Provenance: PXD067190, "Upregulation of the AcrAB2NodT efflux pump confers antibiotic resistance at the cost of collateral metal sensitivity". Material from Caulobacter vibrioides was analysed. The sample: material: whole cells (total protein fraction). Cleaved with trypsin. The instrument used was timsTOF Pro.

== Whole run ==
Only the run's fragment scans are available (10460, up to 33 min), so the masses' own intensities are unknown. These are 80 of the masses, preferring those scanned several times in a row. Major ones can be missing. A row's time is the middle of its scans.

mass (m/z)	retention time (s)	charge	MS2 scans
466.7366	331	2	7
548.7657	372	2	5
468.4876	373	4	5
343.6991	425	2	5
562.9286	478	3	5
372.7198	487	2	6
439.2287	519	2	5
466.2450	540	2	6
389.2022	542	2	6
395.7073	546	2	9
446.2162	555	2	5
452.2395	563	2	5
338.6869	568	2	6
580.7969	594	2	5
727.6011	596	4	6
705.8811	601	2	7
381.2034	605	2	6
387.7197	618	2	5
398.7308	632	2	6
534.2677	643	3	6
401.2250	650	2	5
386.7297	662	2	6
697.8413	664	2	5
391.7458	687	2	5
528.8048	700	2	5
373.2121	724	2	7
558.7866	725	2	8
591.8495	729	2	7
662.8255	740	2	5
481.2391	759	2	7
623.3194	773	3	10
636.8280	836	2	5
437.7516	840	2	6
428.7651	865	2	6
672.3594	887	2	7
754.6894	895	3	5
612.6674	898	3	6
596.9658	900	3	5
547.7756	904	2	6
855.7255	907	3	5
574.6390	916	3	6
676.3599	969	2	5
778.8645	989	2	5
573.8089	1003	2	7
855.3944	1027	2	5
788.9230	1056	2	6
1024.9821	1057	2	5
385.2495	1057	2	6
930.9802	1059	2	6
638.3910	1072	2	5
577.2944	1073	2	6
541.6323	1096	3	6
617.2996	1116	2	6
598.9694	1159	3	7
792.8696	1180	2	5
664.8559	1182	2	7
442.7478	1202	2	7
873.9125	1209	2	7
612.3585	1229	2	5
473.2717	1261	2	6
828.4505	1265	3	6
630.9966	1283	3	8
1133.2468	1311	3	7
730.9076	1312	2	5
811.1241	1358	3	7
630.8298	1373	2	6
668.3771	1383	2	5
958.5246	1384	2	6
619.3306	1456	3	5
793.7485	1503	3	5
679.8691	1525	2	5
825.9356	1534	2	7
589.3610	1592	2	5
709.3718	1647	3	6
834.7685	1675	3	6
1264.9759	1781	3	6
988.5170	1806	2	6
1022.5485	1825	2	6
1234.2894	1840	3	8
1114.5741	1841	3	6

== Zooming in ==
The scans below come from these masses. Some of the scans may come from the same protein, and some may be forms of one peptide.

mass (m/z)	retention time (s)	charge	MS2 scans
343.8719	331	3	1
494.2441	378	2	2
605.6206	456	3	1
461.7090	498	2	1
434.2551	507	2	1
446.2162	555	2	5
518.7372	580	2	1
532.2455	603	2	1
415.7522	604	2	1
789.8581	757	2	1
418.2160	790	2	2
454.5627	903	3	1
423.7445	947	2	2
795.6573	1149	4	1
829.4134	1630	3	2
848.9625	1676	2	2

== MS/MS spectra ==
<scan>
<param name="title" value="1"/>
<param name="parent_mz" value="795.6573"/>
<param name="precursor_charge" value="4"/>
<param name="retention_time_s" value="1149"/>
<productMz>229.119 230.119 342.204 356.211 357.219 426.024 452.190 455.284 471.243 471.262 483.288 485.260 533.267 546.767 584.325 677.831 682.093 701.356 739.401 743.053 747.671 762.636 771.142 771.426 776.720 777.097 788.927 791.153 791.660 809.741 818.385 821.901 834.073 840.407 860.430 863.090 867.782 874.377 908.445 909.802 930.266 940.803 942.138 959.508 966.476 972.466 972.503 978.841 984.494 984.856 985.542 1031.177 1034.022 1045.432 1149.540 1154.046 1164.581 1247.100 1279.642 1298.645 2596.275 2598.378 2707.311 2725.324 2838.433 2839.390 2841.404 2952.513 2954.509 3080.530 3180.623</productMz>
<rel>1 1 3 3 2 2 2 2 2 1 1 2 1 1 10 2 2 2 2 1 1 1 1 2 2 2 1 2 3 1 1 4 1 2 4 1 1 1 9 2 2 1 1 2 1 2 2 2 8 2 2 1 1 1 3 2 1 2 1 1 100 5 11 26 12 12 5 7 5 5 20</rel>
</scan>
Proposed sequence: VEILEPGDTGLIKGDHLDKPEFDKEQEK [0.90]
From: DNA-directed RNA polymerase subunit beta' (rpoC, Q9AAU1)
Peak labels:
229.119,b2
342.204,b3
455.284,b4
485.260,EILE internal
533.267,y4
584.325,b5
791.153,prec-H2O⁴⁺
821.901,y13²⁺
984.494,y26³⁺
1149.540,y9
1298.645,y23²⁺
2596.275,y23
2707.311,y24-H2O
2725.324,y24
2838.433,y25
3080.530,y27

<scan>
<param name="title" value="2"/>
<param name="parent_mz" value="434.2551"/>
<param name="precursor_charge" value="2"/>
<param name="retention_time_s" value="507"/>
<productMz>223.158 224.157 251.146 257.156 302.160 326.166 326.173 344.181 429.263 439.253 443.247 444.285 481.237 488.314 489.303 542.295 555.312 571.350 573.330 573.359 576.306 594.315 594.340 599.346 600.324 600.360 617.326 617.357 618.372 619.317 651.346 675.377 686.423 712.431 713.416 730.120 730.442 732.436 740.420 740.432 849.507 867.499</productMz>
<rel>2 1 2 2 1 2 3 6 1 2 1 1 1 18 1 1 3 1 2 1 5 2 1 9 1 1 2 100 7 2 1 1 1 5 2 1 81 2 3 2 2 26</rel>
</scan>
Proposed sequence: HIETIVR [0.99]
From: DNA-directed RNA polymerase subunit beta' (rpoC, Q9AAU1)
Peak labels:
223.158,a2
251.146,b2
257.156,y2-NH3
326.166,IET-H2O internal
344.181,IET internal
443.247,ETIV internal
481.237,b4
488.314,y4
576.306,b5-H2O
594.315,b5
599.346,y5-H2O
600.324,y5-NH3
617.357,y5
675.377,b6-H2O
712.431,y6-H2O
713.416,y6-NH3
730.442,y6
867.499,prec

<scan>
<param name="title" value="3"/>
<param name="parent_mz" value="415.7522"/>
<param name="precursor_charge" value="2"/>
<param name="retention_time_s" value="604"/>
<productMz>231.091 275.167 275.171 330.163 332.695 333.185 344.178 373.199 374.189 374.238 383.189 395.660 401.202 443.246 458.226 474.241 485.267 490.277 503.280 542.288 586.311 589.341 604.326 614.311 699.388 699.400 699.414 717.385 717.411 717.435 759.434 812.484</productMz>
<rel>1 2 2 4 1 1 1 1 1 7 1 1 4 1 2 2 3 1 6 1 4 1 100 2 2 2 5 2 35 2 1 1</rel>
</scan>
Proposed sequence: IITEVAGK [0.99]
From: DNA-directed RNA polymerase subunit beta' (rpoC, Q9AAU1)
Peak labels:
275.171,y3
330.163,TEV internal
344.178,ITE internal
374.238,y4
401.202,TEVA internal
443.246,ITEV internal
485.267,y5-H2O
503.280,y5
604.326,y6
699.400,y7-H2O
717.411,y7

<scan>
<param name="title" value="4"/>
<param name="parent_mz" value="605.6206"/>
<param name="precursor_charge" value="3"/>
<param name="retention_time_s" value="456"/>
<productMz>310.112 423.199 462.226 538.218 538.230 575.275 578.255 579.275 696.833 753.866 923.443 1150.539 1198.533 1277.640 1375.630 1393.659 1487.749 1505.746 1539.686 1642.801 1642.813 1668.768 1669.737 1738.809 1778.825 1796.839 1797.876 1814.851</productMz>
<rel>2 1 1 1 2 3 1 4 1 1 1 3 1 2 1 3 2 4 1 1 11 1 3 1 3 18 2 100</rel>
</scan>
Proposed sequence: GDHLDKPEFDKEQEK [0.99]
From: DNA-directed RNA polymerase subunit beta' (rpoC, Q9AAU1)
Peak labels:
310.112,b3
423.199,b4
462.226,y7²⁺
538.230,b5
575.275,y9²⁺
696.833,y11²⁺
923.443,y7
1277.640,y10
1375.630,y11-NH3
1393.659,b12-H2O
1487.749,y12-H2O
1505.746,y12
1539.686,b13
1642.813,y13
1668.768,b14
1814.851,prec

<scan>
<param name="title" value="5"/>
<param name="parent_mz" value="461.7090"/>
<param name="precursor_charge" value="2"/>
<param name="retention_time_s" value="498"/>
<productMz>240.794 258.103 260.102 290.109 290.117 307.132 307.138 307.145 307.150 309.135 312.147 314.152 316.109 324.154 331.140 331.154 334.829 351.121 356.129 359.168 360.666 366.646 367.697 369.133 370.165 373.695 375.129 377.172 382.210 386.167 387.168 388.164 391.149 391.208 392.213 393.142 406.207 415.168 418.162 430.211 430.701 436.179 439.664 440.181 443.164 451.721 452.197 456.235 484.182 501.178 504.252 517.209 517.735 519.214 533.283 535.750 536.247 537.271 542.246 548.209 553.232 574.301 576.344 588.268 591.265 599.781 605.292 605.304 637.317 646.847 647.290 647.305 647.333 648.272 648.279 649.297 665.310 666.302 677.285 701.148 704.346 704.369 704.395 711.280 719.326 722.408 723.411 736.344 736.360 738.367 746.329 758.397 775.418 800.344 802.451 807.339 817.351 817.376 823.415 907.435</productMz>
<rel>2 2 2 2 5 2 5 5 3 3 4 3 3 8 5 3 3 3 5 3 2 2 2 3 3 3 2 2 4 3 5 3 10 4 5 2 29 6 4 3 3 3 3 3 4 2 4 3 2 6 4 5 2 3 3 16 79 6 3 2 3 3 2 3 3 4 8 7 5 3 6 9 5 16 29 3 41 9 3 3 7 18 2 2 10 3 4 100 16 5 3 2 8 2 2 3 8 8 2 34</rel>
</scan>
Proposed sequence: DAAQMVC[Carbamidomethyl]K [0.98]
From: UrcA family protein (CCNA_03896, A0A0H3IA78)
Peak labels:
290.117,y2-NH3
307.145,y2
369.133,b4-NH3
386.167,b4
391.149,MVC[Carbamidomethyl] internal
406.207,y3
430.211,AQMV internal
517.209,b5
648.279,y5-NH3
665.310,y5
719.326,y6-NH3
736.344,y6

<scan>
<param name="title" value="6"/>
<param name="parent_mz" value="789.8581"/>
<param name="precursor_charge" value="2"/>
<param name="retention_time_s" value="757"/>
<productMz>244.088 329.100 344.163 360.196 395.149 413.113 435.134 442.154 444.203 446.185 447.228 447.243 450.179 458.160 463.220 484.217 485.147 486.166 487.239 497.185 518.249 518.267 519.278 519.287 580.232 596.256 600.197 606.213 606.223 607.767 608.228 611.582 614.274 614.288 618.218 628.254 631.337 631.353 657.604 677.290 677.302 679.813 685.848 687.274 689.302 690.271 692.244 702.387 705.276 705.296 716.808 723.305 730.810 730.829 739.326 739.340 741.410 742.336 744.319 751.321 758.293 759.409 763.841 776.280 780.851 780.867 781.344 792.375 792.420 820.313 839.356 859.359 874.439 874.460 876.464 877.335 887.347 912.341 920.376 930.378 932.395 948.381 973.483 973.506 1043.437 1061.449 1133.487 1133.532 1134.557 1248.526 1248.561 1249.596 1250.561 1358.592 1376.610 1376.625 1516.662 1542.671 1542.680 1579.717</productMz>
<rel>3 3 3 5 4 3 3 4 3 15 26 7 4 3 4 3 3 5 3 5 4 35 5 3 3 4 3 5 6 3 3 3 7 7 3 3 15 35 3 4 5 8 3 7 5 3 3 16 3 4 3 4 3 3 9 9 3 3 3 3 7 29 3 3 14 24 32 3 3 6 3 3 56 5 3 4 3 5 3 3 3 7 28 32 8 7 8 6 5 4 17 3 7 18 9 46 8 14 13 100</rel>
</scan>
Proposed sequence: TTQDC[Carbamidomethyl]VDGAIASANR [0.99]
From: UrcA family protein (CCNA_03896, A0A0H3IA78)
Peak labels:
360.196,y3
446.185,b4
447.228,y4
518.267,y5
606.223,b5
631.353,y6
677.290,a6
679.813,y13-H2O²⁺
687.274,b6-H2O
702.387,y7
705.296,b6
730.829,y14-NH3²⁺
739.340,y14²⁺
741.410,y8-H2O
759.409,y8
780.851,prec-H2O²⁺
781.344,prec-NH3²⁺
820.313,b7
874.439,y9
877.335,b8
920.376,a9
930.378,b9-H2O
948.381,b9
973.506,y10
1043.437,b10-H2O
1061.449,b10
1133.532,y11
1248.561,y12
1358.592,y13-H2O
1376.625,y13

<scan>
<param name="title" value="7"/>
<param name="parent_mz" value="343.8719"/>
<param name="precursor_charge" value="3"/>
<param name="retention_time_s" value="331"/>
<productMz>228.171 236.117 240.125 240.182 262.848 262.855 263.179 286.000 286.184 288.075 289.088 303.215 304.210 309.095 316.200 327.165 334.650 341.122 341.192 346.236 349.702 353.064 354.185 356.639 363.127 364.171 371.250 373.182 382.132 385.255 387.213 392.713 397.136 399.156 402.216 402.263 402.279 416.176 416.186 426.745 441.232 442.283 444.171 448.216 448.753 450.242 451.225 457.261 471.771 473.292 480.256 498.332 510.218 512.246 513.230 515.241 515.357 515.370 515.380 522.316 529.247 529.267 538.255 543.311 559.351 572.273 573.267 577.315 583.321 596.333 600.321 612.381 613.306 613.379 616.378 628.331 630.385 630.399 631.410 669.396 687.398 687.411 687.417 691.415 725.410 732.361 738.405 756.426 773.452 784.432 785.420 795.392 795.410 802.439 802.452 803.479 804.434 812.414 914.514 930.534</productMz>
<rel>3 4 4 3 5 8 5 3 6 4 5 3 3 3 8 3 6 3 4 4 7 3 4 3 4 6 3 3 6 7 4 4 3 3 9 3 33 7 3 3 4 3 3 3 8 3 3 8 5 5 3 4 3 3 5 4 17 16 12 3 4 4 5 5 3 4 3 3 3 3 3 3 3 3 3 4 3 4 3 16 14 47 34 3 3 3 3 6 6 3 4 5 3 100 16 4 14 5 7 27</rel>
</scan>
Proposed sequence: VKDGDLVKR [0.99]
From: DNA-directed RNA polymerase subunit beta' (rpoC, Q9AAU1)
Peak labels:
228.171,b2
286.184,y2-NH3
303.215,y2
385.255,y3-NH3
392.713,y7-H2O²⁺
402.279,y3
416.176,KDGD internal
457.261,y8-NH3²⁺
498.332,y4-NH3
515.241,b5
515.370,y4
612.381,y5-H2O
628.331,b6
630.399,y5
669.396,y6-H2O
687.417,y6
784.432,y7-H2O
785.420,y7-NH3
802.439,y7
930.534,y8

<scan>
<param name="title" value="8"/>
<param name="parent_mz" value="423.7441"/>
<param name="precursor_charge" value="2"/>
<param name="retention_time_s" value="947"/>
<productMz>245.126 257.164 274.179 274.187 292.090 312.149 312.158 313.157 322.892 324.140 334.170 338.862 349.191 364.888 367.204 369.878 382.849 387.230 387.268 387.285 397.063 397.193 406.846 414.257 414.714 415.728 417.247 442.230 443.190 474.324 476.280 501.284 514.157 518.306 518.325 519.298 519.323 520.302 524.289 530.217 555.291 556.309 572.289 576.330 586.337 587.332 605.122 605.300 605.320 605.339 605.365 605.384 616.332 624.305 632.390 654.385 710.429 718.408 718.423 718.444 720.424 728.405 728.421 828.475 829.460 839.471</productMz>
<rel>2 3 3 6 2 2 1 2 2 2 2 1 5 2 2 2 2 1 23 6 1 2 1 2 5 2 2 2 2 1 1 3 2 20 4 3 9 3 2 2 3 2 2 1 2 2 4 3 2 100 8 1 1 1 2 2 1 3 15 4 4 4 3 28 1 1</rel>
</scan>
Proposed sequence: QLSMIVR [0.99]
From: UrcA family protein (CCNA_03896, A0A0H3IA78)
Peak labels:
274.187,y2
312.158,b3-NH3
387.268,y3
443.190,b4-NH3
501.284,y4-NH3
518.306,y4
555.291,b5-H2O
587.332,y5-H2O
605.339,y5
718.423,y6

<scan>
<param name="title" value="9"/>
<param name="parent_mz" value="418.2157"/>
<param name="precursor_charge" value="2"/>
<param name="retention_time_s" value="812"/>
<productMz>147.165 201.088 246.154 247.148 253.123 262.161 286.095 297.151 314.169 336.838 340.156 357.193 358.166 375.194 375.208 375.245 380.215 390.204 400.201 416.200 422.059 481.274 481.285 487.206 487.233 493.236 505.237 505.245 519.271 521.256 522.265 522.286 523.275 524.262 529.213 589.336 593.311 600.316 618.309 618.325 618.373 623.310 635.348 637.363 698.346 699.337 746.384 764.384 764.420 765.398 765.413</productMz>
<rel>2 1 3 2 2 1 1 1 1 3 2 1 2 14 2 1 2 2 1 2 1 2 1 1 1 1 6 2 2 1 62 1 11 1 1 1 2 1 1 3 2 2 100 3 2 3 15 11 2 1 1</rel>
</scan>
Proposed sequence: AELFEAR [0.99]
From: DNA-directed RNA polymerase subunit beta' (rpoC, Q9AAU1)
Peak labels:
201.088,b2
246.154,y2
253.123,y4-NH3²⁺
314.169,b3
357.193,y3-H2O
358.166,y3-NH3
375.194,y3
505.237,y4-NH3
522.265,y4
618.325,y5-NH3
635.348,y5
746.384,y6-H2O
764.384,y6

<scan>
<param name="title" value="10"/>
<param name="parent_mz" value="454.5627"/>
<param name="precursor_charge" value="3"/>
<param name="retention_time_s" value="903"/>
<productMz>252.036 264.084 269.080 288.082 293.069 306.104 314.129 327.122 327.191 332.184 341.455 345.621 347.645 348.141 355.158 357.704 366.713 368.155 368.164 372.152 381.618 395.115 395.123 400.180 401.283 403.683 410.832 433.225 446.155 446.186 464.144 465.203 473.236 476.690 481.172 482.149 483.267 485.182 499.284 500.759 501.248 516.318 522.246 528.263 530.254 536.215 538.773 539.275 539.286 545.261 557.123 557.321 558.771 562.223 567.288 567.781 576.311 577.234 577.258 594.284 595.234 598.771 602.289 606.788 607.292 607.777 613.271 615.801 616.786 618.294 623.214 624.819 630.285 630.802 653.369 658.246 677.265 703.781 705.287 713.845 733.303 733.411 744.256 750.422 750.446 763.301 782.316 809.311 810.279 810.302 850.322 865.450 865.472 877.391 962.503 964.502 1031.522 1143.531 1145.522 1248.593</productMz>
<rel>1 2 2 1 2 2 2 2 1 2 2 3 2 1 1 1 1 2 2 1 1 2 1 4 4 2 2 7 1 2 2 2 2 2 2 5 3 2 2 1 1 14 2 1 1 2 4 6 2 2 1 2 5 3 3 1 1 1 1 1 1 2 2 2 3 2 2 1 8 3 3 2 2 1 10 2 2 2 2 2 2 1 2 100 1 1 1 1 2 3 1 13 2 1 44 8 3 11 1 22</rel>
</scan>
Proposed sequence: IDGNPDPHDILR [0.99]
From: DNA-directed RNA polymerase subunit beta' (rpoC, Q9AAU1)
Peak labels:
327.191,y5²⁺
366.713,y6-H2O²⁺
400.180,b4
401.283,y3
433.225,y7²⁺
473.236,y8-NH3²⁺
499.284,y4-NH3
516.318,y4
538.773,y9²⁺
558.771,y10-NH3²⁺
562.223,PDPHD internal
567.288,y10²⁺
576.311,PHDIL internal
594.284,b11²⁺
595.234,b6-NH3
615.801,y11-H2O²⁺
653.369,y5
750.422,y6
865.450,y7
962.503,y8
1248.593,y11

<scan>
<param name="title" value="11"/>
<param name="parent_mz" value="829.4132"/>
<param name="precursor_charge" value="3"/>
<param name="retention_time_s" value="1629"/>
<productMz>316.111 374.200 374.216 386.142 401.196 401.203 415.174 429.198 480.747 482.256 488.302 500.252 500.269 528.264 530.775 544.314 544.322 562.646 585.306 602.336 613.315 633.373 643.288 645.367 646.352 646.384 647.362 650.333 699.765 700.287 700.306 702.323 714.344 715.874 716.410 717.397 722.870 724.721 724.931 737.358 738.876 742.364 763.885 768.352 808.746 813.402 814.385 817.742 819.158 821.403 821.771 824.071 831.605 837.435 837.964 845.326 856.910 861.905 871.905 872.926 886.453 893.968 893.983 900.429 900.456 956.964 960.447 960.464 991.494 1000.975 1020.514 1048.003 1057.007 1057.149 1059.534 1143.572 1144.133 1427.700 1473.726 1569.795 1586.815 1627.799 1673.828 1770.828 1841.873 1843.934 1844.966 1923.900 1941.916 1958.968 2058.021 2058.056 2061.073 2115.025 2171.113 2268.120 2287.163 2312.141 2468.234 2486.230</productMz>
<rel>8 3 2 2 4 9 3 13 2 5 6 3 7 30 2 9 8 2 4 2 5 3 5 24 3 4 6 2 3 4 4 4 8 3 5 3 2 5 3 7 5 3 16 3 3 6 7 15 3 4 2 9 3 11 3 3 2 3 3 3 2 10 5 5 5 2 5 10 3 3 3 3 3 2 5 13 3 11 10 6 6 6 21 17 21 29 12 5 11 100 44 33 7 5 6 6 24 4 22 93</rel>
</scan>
Proposed sequence: AEDLVDGLSIREEVDEATGIAQR [0.99]
From: DNA-directed RNA polymerase subunit beta' (rpoC, Q9AAU1)
Peak labels:
316.111,b3
374.216,y3
401.203,a4
429.198,b4
480.747,y9²⁺
500.269,a5
528.264,b5
544.322,y5
585.306,b11²⁺
643.288,b6
645.367,y6
700.306,b7
714.344,b13²⁺
716.410,y7
737.358,y13²⁺
763.885,b14²⁺
813.402,b8
821.403,b15²⁺
837.435,y15²⁺
893.968,y16²⁺
900.429,b9
960.464,y9
1020.514,y19-H2O²⁺
1048.003,b20-H2O²⁺
1057.007,b20²⁺
1059.534,y10
1143.572,y21²⁺
1427.700,b13
1473.726,y13
1569.795,y14-NH3
1586.815,y14
1673.828,y15
1770.828,b16
1841.873,b17
1843.934,y17
1941.916,y18-NH3
1958.968,y18
2058.056,y19
2171.113,y20
2268.120,y21-H2O
2312.141,b22
2486.230,prec

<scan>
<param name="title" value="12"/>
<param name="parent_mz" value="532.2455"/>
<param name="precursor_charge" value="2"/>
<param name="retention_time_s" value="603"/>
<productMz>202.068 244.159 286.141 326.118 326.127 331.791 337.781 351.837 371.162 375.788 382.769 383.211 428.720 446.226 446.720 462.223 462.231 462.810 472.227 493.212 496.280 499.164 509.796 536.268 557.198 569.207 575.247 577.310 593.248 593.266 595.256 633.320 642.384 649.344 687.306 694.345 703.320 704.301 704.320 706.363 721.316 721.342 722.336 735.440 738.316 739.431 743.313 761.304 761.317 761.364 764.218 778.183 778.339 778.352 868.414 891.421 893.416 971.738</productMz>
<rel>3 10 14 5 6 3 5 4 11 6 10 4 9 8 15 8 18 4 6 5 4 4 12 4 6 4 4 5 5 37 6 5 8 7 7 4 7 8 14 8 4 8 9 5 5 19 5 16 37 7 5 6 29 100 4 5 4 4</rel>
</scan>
Proposed sequence: GDIGQMTDAR [0.99]
From: SsuA/THI5-like domain-containing protein (CC_2633, Q9A536)
Peak labels:
286.141,b3
446.226,y8²⁺
462.231,y4
593.266,y5
703.320,b7
704.301,y6-NH3
721.342,y6
761.317,y7-NH3
778.352,y7
891.421,y8

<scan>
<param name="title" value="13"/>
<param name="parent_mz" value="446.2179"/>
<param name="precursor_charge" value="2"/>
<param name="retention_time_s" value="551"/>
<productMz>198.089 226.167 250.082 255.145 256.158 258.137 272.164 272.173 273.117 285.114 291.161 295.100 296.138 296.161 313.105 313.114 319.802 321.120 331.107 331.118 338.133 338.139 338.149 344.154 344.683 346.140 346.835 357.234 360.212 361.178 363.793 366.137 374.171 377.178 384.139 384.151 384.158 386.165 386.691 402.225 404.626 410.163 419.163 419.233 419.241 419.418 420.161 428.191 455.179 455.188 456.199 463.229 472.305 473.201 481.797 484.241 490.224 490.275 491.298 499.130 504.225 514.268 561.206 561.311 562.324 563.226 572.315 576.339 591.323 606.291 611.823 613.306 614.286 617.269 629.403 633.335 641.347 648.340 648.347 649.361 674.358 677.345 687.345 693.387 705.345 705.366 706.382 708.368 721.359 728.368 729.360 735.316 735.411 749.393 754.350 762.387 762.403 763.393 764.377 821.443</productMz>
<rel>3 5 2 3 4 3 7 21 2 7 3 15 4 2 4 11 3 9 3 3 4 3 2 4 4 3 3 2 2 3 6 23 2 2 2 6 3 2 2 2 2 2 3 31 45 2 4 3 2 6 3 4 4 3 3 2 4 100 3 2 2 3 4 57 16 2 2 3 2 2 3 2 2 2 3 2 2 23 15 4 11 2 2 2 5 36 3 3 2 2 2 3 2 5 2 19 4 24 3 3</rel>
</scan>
Proposed sequence: EGGSAAFPR [0.99]
From: TonB-dependent receptor (CC_1666, Q9A7Q4)
Peak labels:
255.145,y2-NH3
272.173,y2
273.117,GGSA internal
313.114,b4-H2O
384.151,b5-H2O
419.241,y3
455.188,b6-H2O
473.201,b6
490.275,y4
561.311,y5
648.347,y6
687.345,y7-H2O
705.366,y7
762.387,y8

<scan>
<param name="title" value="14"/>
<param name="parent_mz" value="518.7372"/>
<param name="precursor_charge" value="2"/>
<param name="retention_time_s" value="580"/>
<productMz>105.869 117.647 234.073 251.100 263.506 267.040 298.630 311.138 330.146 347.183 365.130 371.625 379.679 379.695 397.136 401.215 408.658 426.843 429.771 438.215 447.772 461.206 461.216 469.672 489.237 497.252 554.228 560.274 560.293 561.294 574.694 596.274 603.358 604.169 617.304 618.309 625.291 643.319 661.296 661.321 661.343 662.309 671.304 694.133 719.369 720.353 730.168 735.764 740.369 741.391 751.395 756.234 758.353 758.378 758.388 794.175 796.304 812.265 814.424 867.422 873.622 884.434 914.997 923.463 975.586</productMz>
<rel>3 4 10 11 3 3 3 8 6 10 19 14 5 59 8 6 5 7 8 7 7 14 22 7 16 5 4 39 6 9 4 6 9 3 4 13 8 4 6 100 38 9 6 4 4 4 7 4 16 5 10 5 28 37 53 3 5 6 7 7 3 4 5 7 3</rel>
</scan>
Proposed sequence: DYPTVDGNR [0.99]
From: Pimeloyl-CoA dehydrogenase small subunit (CA606_06865, A0A290MUR1)
Peak labels:
251.100,a2
379.695,y7²⁺
461.206,y4
461.216,y8²⁺
560.274,y5
643.319,y6-H2O
661.321,y6
740.369,y7-H2O
758.378,y7

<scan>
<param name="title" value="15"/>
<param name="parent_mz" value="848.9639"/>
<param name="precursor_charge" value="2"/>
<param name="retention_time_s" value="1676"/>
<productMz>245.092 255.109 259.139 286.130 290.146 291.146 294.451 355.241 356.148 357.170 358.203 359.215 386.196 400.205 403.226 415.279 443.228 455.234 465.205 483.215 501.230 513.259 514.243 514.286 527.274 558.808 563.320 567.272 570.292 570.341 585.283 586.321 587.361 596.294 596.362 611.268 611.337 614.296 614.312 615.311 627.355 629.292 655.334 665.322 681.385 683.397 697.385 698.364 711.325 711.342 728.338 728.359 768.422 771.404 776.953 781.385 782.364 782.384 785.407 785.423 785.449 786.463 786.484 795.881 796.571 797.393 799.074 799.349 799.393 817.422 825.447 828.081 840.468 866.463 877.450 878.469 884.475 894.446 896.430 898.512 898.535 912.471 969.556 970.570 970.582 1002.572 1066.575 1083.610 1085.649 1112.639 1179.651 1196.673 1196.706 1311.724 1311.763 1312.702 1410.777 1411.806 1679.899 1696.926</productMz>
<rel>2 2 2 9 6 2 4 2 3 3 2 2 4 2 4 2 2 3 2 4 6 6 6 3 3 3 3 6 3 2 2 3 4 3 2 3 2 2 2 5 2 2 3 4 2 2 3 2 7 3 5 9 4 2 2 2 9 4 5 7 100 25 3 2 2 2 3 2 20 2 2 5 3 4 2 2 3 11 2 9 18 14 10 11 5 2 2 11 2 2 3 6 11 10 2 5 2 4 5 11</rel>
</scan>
Proposed sequence: GSAAVDLNAIPTIALDR [0.99]
From: TonB-dependent receptor (CC_1666, Q9A7Q4)
Peak labels:
290.146,y2
386.196,b5
403.226,y3
483.215,b6-H2O
501.230,b6
586.321,a7
587.361,y5
596.294,b7-H2O
611.337,PTIALD internal
614.312,b7
697.385,y13-NH3²⁺
711.325,b8-NH3
728.359,b8
768.422,y7-NH3
776.953,y15²⁺
781.385,b9-H2O
782.364,b9-NH3
785.449,y7
799.393,b9
840.468,prec-NH3²⁺
898.535,y8
912.471,b10
969.556,y9
1066.575,y10-NH3
1083.610,y10
1179.651,y11-NH3
1196.706,y11
1311.724,y12
1410.777,y13
1696.926,prec

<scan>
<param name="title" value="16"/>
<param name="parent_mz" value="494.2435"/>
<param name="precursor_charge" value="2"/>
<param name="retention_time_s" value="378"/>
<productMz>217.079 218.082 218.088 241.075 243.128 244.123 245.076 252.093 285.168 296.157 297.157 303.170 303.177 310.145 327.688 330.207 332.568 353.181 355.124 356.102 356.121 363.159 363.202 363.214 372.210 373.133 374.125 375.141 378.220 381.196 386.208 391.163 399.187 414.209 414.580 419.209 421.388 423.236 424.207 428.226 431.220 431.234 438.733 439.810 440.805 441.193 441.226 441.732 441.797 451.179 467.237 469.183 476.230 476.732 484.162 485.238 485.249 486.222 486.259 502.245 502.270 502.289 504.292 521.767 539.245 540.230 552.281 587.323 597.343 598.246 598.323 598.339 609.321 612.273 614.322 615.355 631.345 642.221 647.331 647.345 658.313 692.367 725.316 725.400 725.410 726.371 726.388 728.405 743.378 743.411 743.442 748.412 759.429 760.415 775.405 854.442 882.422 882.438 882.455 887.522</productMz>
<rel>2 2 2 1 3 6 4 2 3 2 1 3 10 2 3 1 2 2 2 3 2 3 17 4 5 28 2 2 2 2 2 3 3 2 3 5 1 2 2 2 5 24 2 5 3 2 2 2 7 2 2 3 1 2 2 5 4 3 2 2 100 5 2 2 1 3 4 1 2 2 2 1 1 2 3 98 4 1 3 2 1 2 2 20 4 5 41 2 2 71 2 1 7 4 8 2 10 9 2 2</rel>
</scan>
Proposed sequence: DEQLAQQR [0.99]
From: DNA-directed RNA polymerase subunit beta' (rpoC, Q9AAU1)
Peak labels:
217.079,a2
243.128,y4-NH3²⁺
245.076,b2
303.177,y2
355.124,b3-H2O
372.210,y6²⁺
373.133,b3
414.209,y3-NH3
431.234,y3
485.238,prec-H2O²⁺
485.249,y4-NH3
486.222,b4
502.270,y4
539.245,b5-H2O
540.230,b5-NH3
598.323,y5-NH3
615.355,y5
726.388,y6-NH3
743.411,y6
854.442,y7-H2O

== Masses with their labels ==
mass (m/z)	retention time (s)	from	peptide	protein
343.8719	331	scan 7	VKDGDLVKR	rpoC
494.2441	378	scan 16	DEQLAQQR	rpoC
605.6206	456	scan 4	GDHLDKPEFDKEQEK	rpoC
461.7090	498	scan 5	DAAQMVC[Carbamidomethyl]K	UrcA family protein (A0A0H3IA78)
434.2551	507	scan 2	HIETIVR	rpoC
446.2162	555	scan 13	EGGSAAFPR	TonB-dependent receptor (Q9A7Q4)
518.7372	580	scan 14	DYPTVDGNR	Pimeloyl-CoA dehydrogenase small subunit (A0A290MUR1)
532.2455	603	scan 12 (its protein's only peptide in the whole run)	GDIGQMTDAR	SsuA/THI5-like domain-containing protein (Q9A536) (rests on one peptide)
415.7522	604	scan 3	IITEVAGK	rpoC
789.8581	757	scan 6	TTQDC[Carbamidomethyl]VDGAIASANR	UrcA family protein (A0A0H3IA78)
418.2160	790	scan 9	AELFEAR	rpoC
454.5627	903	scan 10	IDGNPDPHDILR	rpoC
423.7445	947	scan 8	QLSMIVR	UrcA family protein (A0A0H3IA78)
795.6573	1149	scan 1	VEILEPGDTGLIKGDHLDKPEFDKEQEK	rpoC
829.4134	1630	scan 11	AEDLVDGLSIREEVDEATGIAQR	rpoC
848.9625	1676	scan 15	GSAAVDLNAIPTIALDR	TonB-dependent receptor (Q9A7Q4)

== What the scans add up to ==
- Scans 1, 2, 3, 4, 7, 9, 10, 11 and 16: 9 peptides of DNA-directed RNA polymerase subunit beta' (rpoC, Q9AAU1). These scans cover residues 998-1006, 1020-1027, 1030-1052, 1133-1139, 1207-1218, 1248-1254, 1260-1287 and 1372-1379 of its 1396 residues.
- Scans 5, 6 and 8: 3 peptides of UrcA family protein (CCNA_03896, A0A0H3IA78). These scans cover residues 60-81 and 115-122 of its 155 residues.
- Scans 13 and 15: 2 peptides of TonB-dependent receptor (CC_1666, Q9A7Q4). These scans cover residues 133-149 and 291-299 of its 809 residues.